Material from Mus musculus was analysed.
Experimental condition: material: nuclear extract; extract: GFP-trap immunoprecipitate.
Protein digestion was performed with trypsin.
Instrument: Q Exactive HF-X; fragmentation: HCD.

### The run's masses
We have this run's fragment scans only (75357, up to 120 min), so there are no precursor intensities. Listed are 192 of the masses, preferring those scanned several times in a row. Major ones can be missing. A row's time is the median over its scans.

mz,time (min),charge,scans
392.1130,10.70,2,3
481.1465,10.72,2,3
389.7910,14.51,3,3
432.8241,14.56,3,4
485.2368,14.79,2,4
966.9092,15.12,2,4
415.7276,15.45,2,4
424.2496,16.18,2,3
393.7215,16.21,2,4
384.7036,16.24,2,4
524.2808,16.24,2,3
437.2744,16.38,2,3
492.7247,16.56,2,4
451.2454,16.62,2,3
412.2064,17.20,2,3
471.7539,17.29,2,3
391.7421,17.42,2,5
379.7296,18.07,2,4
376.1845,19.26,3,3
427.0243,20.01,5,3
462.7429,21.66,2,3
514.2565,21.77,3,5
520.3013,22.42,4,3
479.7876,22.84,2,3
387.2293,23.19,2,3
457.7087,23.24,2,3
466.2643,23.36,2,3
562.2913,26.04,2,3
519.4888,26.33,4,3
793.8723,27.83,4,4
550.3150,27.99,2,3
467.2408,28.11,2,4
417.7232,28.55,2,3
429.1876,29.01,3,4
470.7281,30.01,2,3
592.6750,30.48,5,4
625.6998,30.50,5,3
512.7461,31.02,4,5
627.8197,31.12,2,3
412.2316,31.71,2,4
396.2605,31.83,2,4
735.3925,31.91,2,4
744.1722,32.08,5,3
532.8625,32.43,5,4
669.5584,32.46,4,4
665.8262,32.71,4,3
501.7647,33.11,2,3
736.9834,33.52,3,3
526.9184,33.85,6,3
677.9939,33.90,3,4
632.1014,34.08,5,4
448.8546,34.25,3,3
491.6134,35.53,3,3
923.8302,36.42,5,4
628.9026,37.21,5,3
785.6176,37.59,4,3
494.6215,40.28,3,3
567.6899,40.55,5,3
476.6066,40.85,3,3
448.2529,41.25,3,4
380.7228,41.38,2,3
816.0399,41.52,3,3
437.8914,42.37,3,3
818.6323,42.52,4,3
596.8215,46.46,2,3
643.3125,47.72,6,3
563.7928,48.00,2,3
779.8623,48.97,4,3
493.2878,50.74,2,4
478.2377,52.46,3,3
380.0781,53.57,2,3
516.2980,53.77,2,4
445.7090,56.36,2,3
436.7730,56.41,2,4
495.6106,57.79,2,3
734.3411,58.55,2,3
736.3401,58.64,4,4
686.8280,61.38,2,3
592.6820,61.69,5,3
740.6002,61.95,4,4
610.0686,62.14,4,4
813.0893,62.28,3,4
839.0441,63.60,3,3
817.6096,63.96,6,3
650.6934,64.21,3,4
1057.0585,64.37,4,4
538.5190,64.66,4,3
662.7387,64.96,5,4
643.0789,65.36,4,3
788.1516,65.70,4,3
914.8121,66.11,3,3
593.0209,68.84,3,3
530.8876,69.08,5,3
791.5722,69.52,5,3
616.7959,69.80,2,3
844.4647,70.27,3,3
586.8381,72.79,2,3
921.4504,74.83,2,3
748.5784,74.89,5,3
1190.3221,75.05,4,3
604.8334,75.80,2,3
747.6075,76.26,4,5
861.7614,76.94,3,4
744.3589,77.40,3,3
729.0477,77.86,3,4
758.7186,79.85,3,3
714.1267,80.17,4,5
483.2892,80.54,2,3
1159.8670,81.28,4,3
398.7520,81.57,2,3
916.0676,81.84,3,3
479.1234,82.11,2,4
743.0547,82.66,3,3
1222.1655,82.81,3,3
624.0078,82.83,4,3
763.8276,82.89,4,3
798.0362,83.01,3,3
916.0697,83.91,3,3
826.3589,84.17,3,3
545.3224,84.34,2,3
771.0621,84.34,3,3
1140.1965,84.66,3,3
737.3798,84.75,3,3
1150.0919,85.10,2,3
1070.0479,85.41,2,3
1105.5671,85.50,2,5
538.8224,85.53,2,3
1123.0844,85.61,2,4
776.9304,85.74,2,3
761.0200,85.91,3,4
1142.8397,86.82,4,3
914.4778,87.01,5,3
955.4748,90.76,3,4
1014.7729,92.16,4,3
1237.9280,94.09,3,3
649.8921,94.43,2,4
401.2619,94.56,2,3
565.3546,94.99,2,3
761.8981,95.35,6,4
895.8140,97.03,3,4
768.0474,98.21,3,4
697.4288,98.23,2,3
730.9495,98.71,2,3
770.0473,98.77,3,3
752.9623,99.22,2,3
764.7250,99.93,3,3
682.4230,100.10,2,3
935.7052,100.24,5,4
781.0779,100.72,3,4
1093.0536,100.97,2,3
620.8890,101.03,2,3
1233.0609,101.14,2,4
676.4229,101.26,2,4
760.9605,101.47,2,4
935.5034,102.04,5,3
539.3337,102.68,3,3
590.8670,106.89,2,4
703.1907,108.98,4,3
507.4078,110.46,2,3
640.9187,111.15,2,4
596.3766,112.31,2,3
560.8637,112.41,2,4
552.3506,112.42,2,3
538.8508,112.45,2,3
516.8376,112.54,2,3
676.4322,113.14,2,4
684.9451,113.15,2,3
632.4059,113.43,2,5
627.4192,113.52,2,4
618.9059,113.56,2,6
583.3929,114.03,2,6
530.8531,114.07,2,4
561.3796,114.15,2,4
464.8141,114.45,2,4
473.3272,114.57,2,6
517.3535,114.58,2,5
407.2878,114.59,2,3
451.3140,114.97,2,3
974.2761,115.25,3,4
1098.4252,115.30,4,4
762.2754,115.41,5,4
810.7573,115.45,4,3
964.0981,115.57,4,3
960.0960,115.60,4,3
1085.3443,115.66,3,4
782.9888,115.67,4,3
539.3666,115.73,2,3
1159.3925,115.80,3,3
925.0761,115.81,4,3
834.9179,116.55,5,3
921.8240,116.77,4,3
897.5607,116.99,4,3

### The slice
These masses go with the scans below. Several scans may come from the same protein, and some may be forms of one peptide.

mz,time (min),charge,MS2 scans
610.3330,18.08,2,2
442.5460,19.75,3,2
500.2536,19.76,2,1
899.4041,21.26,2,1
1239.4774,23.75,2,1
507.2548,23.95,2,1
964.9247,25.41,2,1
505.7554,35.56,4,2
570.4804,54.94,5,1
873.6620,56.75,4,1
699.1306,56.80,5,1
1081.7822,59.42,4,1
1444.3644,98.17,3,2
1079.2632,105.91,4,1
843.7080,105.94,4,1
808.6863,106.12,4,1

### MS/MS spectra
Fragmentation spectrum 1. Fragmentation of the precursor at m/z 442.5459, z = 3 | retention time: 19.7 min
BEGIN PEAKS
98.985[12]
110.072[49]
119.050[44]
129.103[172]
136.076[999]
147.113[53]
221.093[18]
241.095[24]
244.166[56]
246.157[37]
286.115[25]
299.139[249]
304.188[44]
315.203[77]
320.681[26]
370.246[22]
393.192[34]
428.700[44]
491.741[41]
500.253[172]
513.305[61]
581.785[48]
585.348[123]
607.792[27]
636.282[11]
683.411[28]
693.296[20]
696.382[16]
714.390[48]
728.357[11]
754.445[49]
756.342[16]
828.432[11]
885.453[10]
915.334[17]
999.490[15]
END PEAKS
Interpreted peaks:
y1: 147.113
y2: 244.166
y3: 315.203
y6: 585.348
y7: 714.390
y8: 828.432
y9: 885.453
y11: 999.490
y11++: 500.253
y12++: 581.785
y1-H2O: 129.103
y7-H2O: 696.382
y11-NH3++: 491.741
a2: 299.139
internal-YG: 221.093
internal-GGGN: 286.115
immonium Y: 136.076
Peptide: YYGGGNEGGRAPK
Match confidence: 99%
Other possibilities: none found
From: Heterogeneous nuclear ribonucleoprotein L (Hnrnpl, Q8R081)
Probable co-eluting peptide: KAAVPTPAK (2+), giving b4 370.246, y5 513.305, y7 683.411, y8 754.445

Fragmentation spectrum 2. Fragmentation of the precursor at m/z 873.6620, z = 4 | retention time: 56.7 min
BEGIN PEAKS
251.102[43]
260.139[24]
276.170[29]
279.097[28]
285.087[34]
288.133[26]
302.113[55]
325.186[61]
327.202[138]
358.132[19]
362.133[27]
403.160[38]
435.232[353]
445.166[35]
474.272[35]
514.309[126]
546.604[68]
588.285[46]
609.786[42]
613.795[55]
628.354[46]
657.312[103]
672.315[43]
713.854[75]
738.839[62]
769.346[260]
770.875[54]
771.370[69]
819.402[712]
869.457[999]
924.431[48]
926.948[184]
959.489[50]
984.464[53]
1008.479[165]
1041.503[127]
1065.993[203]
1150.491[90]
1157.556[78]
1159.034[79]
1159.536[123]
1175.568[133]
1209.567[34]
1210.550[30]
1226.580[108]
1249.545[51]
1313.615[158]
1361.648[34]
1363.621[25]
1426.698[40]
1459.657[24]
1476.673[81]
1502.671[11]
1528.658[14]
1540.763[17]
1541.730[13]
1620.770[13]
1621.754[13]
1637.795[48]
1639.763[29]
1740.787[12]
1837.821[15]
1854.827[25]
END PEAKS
Interpreted peaks:
y4: 514.309
y5: 628.354
y8: 869.457
y8++: 435.232
y10: 1041.503
y12: 1226.580
y12++: 613.795
y13: 1313.615
y13++: 657.312
y14: 1426.698
y14++: 713.854
y15++: 770.875
y16: 1637.795
y16++: 819.402
y16+++: 546.604
y18++: 926.948
y19++: 1008.479
y20++: 1065.993
y21++: 1159.034
b3: 327.202
b4: 474.272
b8: 959.489
b10: 1175.568
b10++: 588.285
b11: 1361.648
b12: 1476.673
b12++: 738.839
b14: 1740.787
b15: 1854.827
y16-NH3: 1620.770
b10-H2O: 1157.556
b11-H2O++: 672.315
b12-NH3: 1459.657
internal-DY-CO: 251.102
internal-TW-CO: 260.139
internal-FK: 276.170
internal-DY: 279.097
internal-TW: 288.133
internal-WD: 302.113
internal-PNL: 325.186
internal-DTW: 403.160
y15++ iso1: 771.370
y21++ iso1: 1159.536
Peptide: LNVFKNDQDTWDYTNPNLSGQGDPGSNPNKR
Match confidence: 99%
Other possibilities: none found
From: Heterogeneous nuclear ribonucleoprotein L (Hnrnpl, Q8R081)

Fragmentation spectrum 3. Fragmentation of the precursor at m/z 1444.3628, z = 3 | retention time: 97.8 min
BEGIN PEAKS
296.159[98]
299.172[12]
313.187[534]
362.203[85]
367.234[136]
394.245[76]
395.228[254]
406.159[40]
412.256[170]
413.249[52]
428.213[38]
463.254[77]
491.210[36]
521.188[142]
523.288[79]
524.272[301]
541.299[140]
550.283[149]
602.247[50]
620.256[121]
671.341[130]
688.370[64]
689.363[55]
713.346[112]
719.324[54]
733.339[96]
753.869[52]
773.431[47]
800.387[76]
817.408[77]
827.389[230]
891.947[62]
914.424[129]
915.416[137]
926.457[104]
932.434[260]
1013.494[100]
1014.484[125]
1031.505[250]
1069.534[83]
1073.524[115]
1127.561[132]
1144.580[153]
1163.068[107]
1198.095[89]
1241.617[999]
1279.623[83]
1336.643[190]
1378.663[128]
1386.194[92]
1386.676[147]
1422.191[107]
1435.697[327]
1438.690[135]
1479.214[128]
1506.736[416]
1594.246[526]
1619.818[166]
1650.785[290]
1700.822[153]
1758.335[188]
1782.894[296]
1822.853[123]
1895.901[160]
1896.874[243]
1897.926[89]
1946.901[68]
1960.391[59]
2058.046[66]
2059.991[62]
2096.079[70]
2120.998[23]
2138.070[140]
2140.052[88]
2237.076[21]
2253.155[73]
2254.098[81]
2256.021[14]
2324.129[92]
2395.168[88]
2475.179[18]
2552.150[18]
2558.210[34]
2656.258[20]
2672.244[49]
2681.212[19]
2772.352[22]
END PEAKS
Interpreted peaks:
y3: 362.203
y4: 463.254
y5: 550.283
y6: 713.346
y7: 827.389
y8: 926.457
y9: 1073.524
y11: 1241.617
y12: 1378.663
y13: 1435.697
y14: 1506.736
y14++: 753.869
y15: 1619.818
y16: 1782.894
y16++: 891.947
y19: 2138.070
y19++: 1069.534
y21: 2324.129
y22: 2395.168
y22++: 1198.095
y23: 2558.210
y23++: 1279.623
y24: 2672.244
y24++: 1336.643
y25++: 1386.194
y31++: 1650.785
y35++: 1895.901
y36++: 1960.391
b3: 313.187
b4: 412.256
b5: 541.299
b6: 688.370
b7: 817.408
b8: 932.434
b9: 1031.505
b10: 1144.580
b30++: 1594.246
b3-NH3: 296.159
b4-H2O: 394.245
b4-NH3: 395.228
b5-H2O: 523.288
b5-NH3: 524.272
b6-NH3: 671.341
b7-NH3: 800.387
b8-H2O: 914.424
b8-NH3: 915.416
b9-H2O: 1013.494
b9-NH3: 1014.484
b10-NH3: 1127.561
precursor-NH3+++: 1438.690
internal-EFE: 406.159
internal-FEDV: 491.210
internal-EFED: 521.188
Peptide: QALVEFEDVLGACNAVNYAADNQIYIAGHPAFVNYSTSQK
Match confidence: 99%
Other possibilities: none found
From: Heterogeneous nuclear ribonucleoprotein L (Hnrnpl, Q8R081)

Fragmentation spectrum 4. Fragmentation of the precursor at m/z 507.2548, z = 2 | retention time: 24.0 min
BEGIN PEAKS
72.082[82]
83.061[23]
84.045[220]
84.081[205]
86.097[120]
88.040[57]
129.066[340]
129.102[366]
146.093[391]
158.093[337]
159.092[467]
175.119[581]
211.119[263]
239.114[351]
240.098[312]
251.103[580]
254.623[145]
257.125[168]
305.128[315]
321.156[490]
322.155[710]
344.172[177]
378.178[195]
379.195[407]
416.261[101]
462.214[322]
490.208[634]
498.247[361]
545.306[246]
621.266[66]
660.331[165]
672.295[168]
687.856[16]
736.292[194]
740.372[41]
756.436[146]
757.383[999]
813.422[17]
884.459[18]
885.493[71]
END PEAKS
Interpreted peaks:
y1: 175.119
y3: 416.261
y4: 545.306
y5: 660.331
y6: 757.383
y6++: 379.195
b2: 257.125
y1-NH3: 158.093
y5-NH3++: 322.155
b2-H2O: 239.114
b2-NH3: 240.098
precursor-H2O++: 498.247
immonium E-H2O: 84.045
immonium L/I: 86.097
immonium D: 88.040
Peptide: QQPDEQLR
Match confidence: 99%
Other possibilities: none found
From: Heterogeneous nuclear ribonucleoprotein L (Hnrnpl, Q8R081)

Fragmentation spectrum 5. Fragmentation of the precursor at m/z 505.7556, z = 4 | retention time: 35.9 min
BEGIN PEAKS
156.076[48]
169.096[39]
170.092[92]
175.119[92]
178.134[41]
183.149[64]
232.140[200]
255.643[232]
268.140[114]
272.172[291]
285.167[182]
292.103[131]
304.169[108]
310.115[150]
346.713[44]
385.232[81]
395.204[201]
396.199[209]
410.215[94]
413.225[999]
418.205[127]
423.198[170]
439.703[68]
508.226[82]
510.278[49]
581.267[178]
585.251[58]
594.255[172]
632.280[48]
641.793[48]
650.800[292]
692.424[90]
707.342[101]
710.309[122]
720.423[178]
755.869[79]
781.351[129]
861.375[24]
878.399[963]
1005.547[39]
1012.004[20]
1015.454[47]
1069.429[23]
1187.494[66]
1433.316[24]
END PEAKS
Interpreted peaks:
y1: 175.119
y2: 232.140
y4: 418.205
y5: 581.267
y6: 710.309
y7: 781.351
y8: 878.399
y8++: 439.703
y9: 1015.454
y11++: 594.255
y12++: 650.800
y13++: 707.342
y14++: 755.869
b2: 285.167
b3: 413.225
b4: 510.278
b4++: 255.643
b5++: 304.169
b9: 1005.547
y8-NH3: 861.375
y11-H2O++: 585.251
y12-H2O++: 641.793
b2-NH3: 268.140
b3-NH3: 396.199
a3: 385.232
internal-PA: 169.096
internal-GDH: 310.115
internal-LGDH: 423.198
Peptide: QRQPPLLGDHPAEYGEGR
Match confidence: 95%
Other possibilities: RQQPPLLGDHPAEYGEGR, probability 5%
From: a variant or close relative of Heterogeneous nuclear ribonucleoprotein L (Hnrnpl, Q8R081)

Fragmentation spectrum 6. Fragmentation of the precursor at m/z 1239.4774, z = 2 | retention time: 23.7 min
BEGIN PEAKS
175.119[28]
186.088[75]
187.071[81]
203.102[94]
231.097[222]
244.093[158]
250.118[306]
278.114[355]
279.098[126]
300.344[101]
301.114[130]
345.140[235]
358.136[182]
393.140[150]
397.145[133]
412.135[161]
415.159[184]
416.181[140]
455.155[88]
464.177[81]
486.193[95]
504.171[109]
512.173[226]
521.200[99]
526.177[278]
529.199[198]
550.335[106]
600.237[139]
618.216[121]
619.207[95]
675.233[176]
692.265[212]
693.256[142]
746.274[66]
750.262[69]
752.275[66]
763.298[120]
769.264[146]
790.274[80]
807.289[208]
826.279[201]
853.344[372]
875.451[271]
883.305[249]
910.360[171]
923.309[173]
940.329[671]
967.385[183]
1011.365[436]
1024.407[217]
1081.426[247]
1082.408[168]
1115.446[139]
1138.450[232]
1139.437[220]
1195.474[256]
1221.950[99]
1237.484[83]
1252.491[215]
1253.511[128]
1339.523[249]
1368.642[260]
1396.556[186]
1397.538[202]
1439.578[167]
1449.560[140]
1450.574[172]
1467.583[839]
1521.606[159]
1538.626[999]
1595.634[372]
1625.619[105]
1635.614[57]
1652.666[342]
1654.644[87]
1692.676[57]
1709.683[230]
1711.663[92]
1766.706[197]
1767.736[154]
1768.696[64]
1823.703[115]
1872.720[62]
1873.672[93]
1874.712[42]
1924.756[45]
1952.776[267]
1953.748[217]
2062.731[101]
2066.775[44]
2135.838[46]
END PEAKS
Interpreted peaks:
y3: 412.135
y4: 526.177
y7: 769.264
y8: 826.279
y9: 883.305
y10: 940.329
y11: 1011.365
y12: 1082.408
y13: 1139.437
y21: 1625.619
b2: 231.097
b3: 345.140
b4: 416.181
b8: 853.344
b9: 910.360
b10: 967.385
b11: 1024.407
b12: 1081.426
b13: 1138.450
b14: 1195.474
b15: 1252.491
b16: 1339.523
b17: 1396.556
b18: 1467.583
b19: 1538.626
b20: 1595.634
b21: 1652.666
b22: 1709.683
b23: 1766.706
b25: 1952.776
b27++: 1115.446
y10-NH3: 923.309
y23-H2O: 1872.720
y23-NH3: 1873.672
b18-H2O: 1449.560
b18-NH3: 1450.574
b19-NH3: 1521.606
b22-NH3: 1692.676
a2: 203.102
internal-NA: 186.088
internal-GE: 187.071
internal-EN: 244.093
internal-NY-CO: 250.118
internal-NY: 278.114
internal-YD: 279.098
internal-GDQ: 301.114
internal-NAGD: 358.136
internal-NYD: 393.140
internal-GENY: 464.177
Peptide: TENAGDQHGGGGGGGSGAAGGGGGENYDD
Match confidence: 99%
Other possibilities: none found
From: Heterogeneous nuclear ribonucleoprotein L (Hnrnpl, Q8R081)

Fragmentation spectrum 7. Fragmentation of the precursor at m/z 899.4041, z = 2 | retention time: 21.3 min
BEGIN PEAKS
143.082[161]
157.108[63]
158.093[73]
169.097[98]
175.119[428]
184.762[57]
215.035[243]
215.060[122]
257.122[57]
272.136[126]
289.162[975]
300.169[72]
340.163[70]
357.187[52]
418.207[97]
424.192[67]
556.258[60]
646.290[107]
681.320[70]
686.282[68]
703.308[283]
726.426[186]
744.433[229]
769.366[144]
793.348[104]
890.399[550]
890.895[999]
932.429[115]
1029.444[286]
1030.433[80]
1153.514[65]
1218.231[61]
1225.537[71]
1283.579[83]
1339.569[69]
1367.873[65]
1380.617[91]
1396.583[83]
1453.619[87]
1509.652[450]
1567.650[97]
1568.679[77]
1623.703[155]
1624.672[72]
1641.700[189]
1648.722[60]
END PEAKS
Interpreted peaks:
y1: 175.119
y3: 289.162
y4: 418.207
y7: 646.290
y8: 703.308
y10: 1029.444
b2: 143.082
b9: 556.258
b11: 769.366
b12: 932.429
b17: 1380.617
b18: 1509.652
b20: 1623.703
y1-H2O: 157.108
y1-NH3: 158.093
y3-NH3: 272.136
y8-NH3: 686.282
y12-NH3: 1225.537
y14-NH3: 1339.569
y15-NH3: 1396.583
y16-NH3: 1453.619
y18-NH3: 1567.650
b7-H2O: 424.192
precursor-H2O++: 890.399
precursor-NH3++: 890.895
internal-AAGG: 257.122
Peptide: AAAGGGGGGGRYYGGGNEGGR
Match confidence: 90%
Other possibilities: none found
From: Heterogeneous nuclear ribonucleoprotein L (Hnrnpl, Q8R081)

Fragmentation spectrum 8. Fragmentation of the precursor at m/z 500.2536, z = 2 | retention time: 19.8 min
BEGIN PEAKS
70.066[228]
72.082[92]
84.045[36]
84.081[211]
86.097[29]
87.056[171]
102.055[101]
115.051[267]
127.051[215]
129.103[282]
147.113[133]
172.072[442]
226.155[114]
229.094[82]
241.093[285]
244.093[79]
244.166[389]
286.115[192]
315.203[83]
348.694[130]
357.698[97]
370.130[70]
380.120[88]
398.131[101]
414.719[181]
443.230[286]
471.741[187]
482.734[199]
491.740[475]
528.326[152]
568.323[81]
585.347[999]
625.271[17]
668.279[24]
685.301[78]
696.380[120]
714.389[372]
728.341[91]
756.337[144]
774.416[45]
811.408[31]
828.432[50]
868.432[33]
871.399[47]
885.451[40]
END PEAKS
Compared with scan 1, this peptide measures about 326.12 Da lighter. Recurring here: that scan's y1, y2, y3, y6, y7, y8 and y9.
Interpreted peaks:
y1: 147.113
y2: 244.166
y3: 315.203
y5: 528.326
y6: 585.347
y7: 714.389
y7++: 357.698
y8: 828.432
y8++: 414.719
y9: 885.451
y9++: 443.230
y10++: 471.741
b2: 115.051
b3: 172.072
b4: 286.115
b8: 685.301
b9: 756.337
y1-H2O: 129.103
y2-H2O: 226.155
y6-NH3: 568.323
y7-H2O: 696.380
y7-H2O++: 348.694
y8-NH3: 811.408
y9-NH3: 868.432
b5-NH3: 398.131
b8-NH3: 668.279
a2: 87.056
a9: 728.341
precursor-NH3++: 491.740
internal-GGN: 229.094
internal-NE: 244.093
immonium P: 70.066
immonium E-H2O: 84.045
immonium K-NH3: 84.081
immonium E: 102.055
Peptide: GGGNEGGRAPK
Match confidence: 99%
Other possibilities: none found
From: Heterogeneous nuclear ribonucleoprotein L (Hnrnpl, Q8R081)

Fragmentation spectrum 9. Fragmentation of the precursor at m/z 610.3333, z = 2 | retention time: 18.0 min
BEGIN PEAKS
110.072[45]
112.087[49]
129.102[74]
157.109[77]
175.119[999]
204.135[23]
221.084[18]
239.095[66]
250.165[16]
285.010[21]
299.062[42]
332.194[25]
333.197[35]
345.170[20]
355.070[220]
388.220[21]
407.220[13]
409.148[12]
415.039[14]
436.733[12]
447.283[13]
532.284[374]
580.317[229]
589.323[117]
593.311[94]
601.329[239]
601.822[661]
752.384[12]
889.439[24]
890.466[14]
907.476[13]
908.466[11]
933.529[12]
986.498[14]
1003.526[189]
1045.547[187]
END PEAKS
Interpreted peaks:
y1: 175.119
y10++: 532.284
b3: 345.170
b8: 752.384
b9: 889.439
b10: 1045.547
y1-H2O: 157.109
precursor-H2O++: 601.329
precursor-NH3++: 601.822
immonium H: 110.072
immonium R-NH3: 112.087
Peptide: RMGPPVGGHRR
Match confidence: 95%
Other possibilities: none found
From: Heterogeneous nuclear ribonucleoprotein L (Hnrnpl, Q8R081)

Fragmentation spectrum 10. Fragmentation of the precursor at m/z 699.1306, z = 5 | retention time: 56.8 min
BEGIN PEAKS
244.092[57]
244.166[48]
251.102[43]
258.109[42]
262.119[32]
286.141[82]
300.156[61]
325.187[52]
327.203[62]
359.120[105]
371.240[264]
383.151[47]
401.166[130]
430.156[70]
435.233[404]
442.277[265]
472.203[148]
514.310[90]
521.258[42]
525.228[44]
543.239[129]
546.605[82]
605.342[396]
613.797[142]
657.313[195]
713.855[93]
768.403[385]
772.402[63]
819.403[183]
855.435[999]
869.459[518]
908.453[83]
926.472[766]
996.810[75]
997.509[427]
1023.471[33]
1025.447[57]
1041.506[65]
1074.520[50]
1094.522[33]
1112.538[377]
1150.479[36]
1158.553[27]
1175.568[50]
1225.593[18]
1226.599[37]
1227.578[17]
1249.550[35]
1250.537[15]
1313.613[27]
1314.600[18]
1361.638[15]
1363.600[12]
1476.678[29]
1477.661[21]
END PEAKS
Same neutral mass as scan 2, at another charge and at about the same time. The peaks in common include that scan's y8++, y10, y12++, y13, y13++, y14++, y16++ and y16+++.
Interpreted peaks:
y4: 514.310
y7: 772.402
y8: 869.459
y8++: 435.233
y10: 1041.506
y10++: 521.258
y12++: 613.797
y13: 1313.613
y13++: 657.313
y14++: 713.855
y16++: 819.403
y16+++: 546.605
b3: 327.203
b9: 1074.520
b10: 1175.568
b11: 1361.638
b12: 1476.678
internal-PNL: 325.187
internal-DQD: 359.120
Peptide: LNVFKNDQDTWDYTNPNLSGQGDPGSNPNKR
Match confidence: 90%
Other possibilities: none found
From: Heterogeneous nuclear ribonucleoprotein L (Hnrnpl, Q8R081)

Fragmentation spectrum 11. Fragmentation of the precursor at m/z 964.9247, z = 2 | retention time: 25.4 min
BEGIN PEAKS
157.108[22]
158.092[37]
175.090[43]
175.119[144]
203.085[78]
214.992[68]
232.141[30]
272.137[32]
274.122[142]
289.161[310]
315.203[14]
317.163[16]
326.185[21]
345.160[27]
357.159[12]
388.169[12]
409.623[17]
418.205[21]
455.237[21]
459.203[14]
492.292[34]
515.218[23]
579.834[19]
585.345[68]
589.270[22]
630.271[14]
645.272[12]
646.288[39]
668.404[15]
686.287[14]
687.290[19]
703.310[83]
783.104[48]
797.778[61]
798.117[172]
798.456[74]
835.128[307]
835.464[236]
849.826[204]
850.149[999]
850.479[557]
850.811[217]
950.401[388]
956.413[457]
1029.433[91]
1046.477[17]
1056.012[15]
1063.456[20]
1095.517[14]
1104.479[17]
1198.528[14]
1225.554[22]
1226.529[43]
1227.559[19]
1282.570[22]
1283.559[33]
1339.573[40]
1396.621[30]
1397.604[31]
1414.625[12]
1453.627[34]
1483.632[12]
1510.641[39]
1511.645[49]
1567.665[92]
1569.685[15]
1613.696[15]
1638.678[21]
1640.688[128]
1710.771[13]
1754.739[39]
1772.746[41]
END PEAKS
Relative to scan 7, this peptide measures about 131.04 Da heavier. Shared peaks include that scan's y1, y3, y4, y7, y8 and y10. Moved by the same mass: scan 7's b2 to 274.122 (b3 here), b9 to 687.290 (b10 here), b17 to 1511.645 (b18 here), b18 to 1640.688 (b19 here), b20 to 1754.739 (b21 here).
Interpreted peaks:
y1: 175.119
y2: 232.141
y3: 289.161
y4: 418.205
y6: 589.270
y7: 646.288
y8: 703.310
y10: 1029.433
b2: 203.085
b3: 274.122
b4: 345.160
b6: 459.203
b9: 630.271
b10: 687.290
b14: 1226.529
b15: 1283.559
b17: 1397.604
b18: 1511.645
b19: 1640.688
b21: 1754.739
y1-H2O: 157.108
y1-NH3: 158.092
y3-NH3: 272.137
y5-NH3: 515.218
y8-NH3: 686.287
y14-NH3: 1339.573
y16-NH3: 1453.627
y17-NH3: 1510.641
y18-NH3: 1567.665
a2: 175.090
a4: 317.163
precursor-NH3++: 956.413
Peptide: MAAAGGGGGGGRYYGGGNEGGR
Match confidence: 99%
Other possibilities: none found
From: Heterogeneous nuclear ribonucleoprotein L (Hnrnpl, Q8R081)

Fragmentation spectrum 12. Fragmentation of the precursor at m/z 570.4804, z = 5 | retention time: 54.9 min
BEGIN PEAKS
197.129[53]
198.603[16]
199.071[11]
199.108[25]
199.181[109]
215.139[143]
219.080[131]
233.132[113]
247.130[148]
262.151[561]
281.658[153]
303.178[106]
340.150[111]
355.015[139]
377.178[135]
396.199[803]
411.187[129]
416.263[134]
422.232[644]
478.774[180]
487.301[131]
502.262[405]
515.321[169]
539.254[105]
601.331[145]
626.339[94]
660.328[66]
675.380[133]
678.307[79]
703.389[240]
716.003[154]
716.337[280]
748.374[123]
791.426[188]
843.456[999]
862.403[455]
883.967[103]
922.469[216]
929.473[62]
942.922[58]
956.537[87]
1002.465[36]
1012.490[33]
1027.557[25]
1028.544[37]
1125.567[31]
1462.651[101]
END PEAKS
Interpreted peaks:
y2: 262.151
y3: 377.178
y6: 660.328
y16++: 862.403
y19+++: 678.307
y20+++: 716.003
b3: 396.199
b3++: 198.603
b4++: 247.130
b6: 703.389
b19-H2O++: 1012.490
y20+++ iso1: 716.337
Peptide: [Gln->pyro-Glu]-QRQPPLLGDHPAEYGEGRGFPSVDSR
Match confidence: 90%
Other possibilities: none found
From: a variant or close relative of Heterogeneous nuclear ribonucleoprotein L (Hnrnpl, Q8R081)

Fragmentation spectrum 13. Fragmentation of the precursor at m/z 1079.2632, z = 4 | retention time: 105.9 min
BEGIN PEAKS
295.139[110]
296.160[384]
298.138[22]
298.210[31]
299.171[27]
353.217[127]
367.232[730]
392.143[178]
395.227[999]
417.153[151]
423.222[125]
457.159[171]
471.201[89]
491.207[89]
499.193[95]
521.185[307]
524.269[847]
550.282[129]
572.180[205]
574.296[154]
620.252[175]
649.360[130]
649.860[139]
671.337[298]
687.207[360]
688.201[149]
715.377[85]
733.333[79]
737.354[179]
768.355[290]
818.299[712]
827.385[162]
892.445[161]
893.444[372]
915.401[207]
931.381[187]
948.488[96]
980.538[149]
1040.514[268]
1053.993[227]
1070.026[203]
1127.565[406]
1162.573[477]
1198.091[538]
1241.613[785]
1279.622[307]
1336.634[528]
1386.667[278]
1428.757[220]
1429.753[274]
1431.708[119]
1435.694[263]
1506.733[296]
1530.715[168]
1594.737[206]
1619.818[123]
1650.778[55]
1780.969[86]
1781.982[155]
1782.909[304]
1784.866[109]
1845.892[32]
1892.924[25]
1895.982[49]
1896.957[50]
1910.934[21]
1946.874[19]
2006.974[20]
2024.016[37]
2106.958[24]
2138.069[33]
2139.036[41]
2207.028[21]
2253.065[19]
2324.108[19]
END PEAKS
Against scan 3, this peptide measures about 17.04 Da lighter. The peaks in common include scan 3's y15, y16, y19, y21, y22++, y23++, y24++ and y31++. Shifted by that mass: scan 3's b5 to 524.269, b6 to 671.337, b8 to 915.401.
Interpreted peaks:
y5: 550.282
y7: 827.385
y11: 1241.613
y13: 1435.694
y14: 1506.733
y15: 1619.818
y16: 1782.909
y17: 1895.982
y17++: 948.488
y18: 2024.016
y19: 2138.069
y20: 2253.065
y21: 2324.108
y21++: 1162.573
y22++: 1198.091
y23++: 1279.622
y24++: 1336.634
y31++: 1650.778
b3: 296.160
b4: 395.227
b5: 524.269
b6: 671.337
b8: 915.401
b10: 1127.565
y18-NH3: 2006.974
a4: 367.232
internal-FED: 392.143
internal-EFED: 521.185
Peptide: [Gln->pyro-Glu]-QALVEFEDVLGACNAVNYAADNQIYIAGHPAFVNYSTSQK
Match confidence: 99%
Other possibilities: none found
From: Heterogeneous nuclear ribonucleoprotein L (Hnrnpl, Q8R081)

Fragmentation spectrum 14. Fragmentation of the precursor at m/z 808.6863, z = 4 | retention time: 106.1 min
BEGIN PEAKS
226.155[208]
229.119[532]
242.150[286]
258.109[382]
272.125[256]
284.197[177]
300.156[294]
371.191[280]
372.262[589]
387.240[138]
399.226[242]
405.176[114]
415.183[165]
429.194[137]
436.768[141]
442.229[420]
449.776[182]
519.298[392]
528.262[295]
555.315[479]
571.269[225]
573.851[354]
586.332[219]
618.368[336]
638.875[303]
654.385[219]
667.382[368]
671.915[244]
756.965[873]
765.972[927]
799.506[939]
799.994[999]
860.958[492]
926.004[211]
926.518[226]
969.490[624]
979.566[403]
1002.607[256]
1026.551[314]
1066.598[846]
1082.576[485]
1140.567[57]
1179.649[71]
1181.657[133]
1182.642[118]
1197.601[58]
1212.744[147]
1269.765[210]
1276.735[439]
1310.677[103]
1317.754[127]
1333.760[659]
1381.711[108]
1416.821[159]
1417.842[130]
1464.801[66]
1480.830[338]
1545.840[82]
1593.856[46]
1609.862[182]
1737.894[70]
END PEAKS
Interpreted peaks:
y3: 372.262
y4: 519.298
y5: 618.368
y8: 979.566
y9: 1066.598
y11: 1276.735
y11++: 638.875
y12: 1333.760
y12++: 667.382
y13: 1480.830
y14: 1609.862
y16++: 926.004
b3: 284.197
b4: 399.226
b6: 555.315
b7: 654.385
b10: 969.490
b11: 1082.576
b12: 1181.657
b13: 1310.677
b14: 1381.711
y9-CH4SO: 1002.607
y11-CH4SO: 1212.744
y12-CH4SO: 1269.765
y13-CH4SO: 1416.821
y15-NH3++: 860.958
internal-PK: 226.155
internal-ID: 229.119
internal-LQ: 242.150
internal-QE: 258.109
internal-DGV: 272.125
internal-VEA: 300.156
internal-LQE: 371.191
internal-QEF: 405.176
internal-VEAD: 415.183
internal-EALQ: 442.229
Peptide: GLIDGVVEADLVEALQEFGPISYVVVM[Oxidation]PKK
Match confidence: 99%
Other possibilities: none found
From: Heterogeneous nuclear ribonucleoprotein L (Hnrnpl, Q8R081)

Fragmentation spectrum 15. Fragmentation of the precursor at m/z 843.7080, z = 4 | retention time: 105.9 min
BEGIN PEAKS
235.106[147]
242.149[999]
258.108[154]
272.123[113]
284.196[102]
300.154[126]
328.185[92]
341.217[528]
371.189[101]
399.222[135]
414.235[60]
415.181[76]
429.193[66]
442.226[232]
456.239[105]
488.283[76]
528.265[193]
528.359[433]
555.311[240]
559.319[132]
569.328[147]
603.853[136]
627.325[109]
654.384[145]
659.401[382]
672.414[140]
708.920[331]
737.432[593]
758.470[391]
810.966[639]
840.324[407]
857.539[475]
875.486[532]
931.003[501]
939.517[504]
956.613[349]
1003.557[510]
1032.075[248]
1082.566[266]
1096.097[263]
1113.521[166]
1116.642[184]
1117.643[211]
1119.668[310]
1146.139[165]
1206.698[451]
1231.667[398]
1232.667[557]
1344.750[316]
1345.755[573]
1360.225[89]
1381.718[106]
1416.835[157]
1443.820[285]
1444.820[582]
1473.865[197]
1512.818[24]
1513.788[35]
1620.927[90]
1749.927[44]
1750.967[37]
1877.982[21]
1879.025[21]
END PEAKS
Relative to scan 14, this peptide measures about 140.09 Da heavier. Recurring here: that scan's b3, b4, b6, b7, b11 and b14. Moved by the same mass, divided by the ion's charge: scan 14's y5 to 758.470 (y6 here), y8 to 1119.668 (y9 here), y9 to 1206.698 (y10 here), y11 to 1416.835 (y12 here), y11++ to 708.920 (y12++ here).
Interpreted peaks:
y4: 528.359
y5: 659.401
y6: 758.470
y7: 857.539
y8: 956.613
y9: 1119.668
y10: 1206.698
y10++: 603.853
y12: 1416.835
y12++: 708.920
y13: 1473.865
y13++: 737.432
y14: 1620.927
y14++: 810.966
y15++: 875.486
y16++: 939.517
y19++: 1096.097
b3: 284.196
b4: 399.222
b5: 456.239
b6: 555.311
b7: 654.384
b11: 1082.566
b14: 1381.718
y16-NH3++: 931.003
internal-LQ: 242.149
internal-QE: 258.108
internal-DGV: 272.123
internal-VEA: 300.154
internal-VVE: 328.185
internal-LQE: 371.189
internal-VEAD: 415.181
internal-EALQ: 442.226
Peptide: GLIDGVVEADLVEALQEFGPISYVVVMPKKR
Match confidence: 90%
Other possibilities: none found
From: Heterogeneous nuclear ribonucleoprotein L (Hnrnpl, Q8R081)

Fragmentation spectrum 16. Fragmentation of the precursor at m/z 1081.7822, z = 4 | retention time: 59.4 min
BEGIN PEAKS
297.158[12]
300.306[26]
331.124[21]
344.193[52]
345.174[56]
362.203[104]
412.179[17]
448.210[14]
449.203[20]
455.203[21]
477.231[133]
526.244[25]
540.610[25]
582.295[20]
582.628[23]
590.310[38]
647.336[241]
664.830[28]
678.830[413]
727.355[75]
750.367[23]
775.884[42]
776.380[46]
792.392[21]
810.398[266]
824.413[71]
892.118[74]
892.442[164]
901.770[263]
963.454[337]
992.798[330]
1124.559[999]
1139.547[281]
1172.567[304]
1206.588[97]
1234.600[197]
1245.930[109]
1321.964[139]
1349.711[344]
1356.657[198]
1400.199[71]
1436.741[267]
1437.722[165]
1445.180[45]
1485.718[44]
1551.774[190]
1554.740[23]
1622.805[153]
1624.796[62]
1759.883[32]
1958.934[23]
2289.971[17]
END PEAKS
Interpreted peaks:
y3: 362.203
y4: 477.231
y5: 590.310
y6: 647.336
y7: 810.398
y12: 1349.711
y13: 1436.741
y14: 1551.774
y14++: 776.380
y15: 1622.805
y16: 1759.883
b12: 1356.657
b12++: 678.830
b13++: 727.355
b14++: 775.884
b15++: 824.413
b16+++: 582.295
b21++: 1124.559
b23++: 1234.600
b27+++: 963.454
y3-H2O: 344.193
y3-NH3: 345.174
y7-H2O: 792.392
y8-NH3: 892.442
internal-DQS: 331.124
internal-YGLD: 449.203
internal-YGHP: 455.203
b16+++ iso1: 582.628
Peptide: RGPSRYGPQYGHPPPPPPPPDYGPHADSPVLMVYGLDQSK
Match confidence: 90%
Other possibilities: none found
From: Heterogeneous nuclear ribonucleoprotein L (Hnrnpl, Q8R081)

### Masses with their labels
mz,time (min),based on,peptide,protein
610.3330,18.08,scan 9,RMGPPVGGHRR,Hnrnpl
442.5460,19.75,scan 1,YYGGGNEGGRAPK,Hnrnpl
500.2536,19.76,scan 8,GGGNEGGRAPK,Hnrnpl
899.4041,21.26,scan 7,AAAGGGGGGGRYYGGGNEGGR,Hnrnpl
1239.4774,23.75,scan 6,TENAGDQHGGGGGGGSGAAGGGGGENYDD,Hnrnpl
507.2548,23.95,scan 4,QQPDEQLR,Hnrnpl
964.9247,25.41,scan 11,MAAAGGGGGGGRYYGGGNEGGR,Hnrnpl
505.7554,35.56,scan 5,QRQPPLLGDHPAEYGEGR,a variant or close relative of Hnrnpl
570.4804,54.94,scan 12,[Gln->pyro-Glu]-QRQPPLLGDHPAEYGEGRGFPSVDSR,a variant or close relative of Hnrnpl
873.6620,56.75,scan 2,LNVFKNDQDTWDYTNPNLSGQGDPGSNPNKR,Hnrnpl
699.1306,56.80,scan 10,LNVFKNDQDTWDYTNPNLSGQGDPGSNPNKR,Hnrnpl
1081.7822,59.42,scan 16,RGPSRYGPQYGHPPPPPPPPDYGPHADSPVLMVYGLDQSK,Hnrnpl
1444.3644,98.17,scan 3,QALVEFEDVLGACNAVNYAADNQIYIAGHPAFVNYSTSQK,Hnrnpl
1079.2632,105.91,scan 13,[Gln->pyro-Glu]-QALVEFEDVLGACNAVNYAADNQIYIAGHPAFVNYSTSQK,Hnrnpl
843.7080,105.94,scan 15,GLIDGVVEADLVEALQEFGPISYVVVMPKKR,Hnrnpl
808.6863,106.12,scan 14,GLIDGVVEADLVEALQEFGPISYVVVM[Oxidation]PKK,Hnrnpl

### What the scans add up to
- Scans 1, 2, 3, 4, 5, 6, 7, 8, 9, 10, 11, 12, 13, 14, 15 and 16: 14 peptides of Heterogeneous nuclear ribonucleoprotein L (Hnrnpl, Q8R081) or of its close relatives.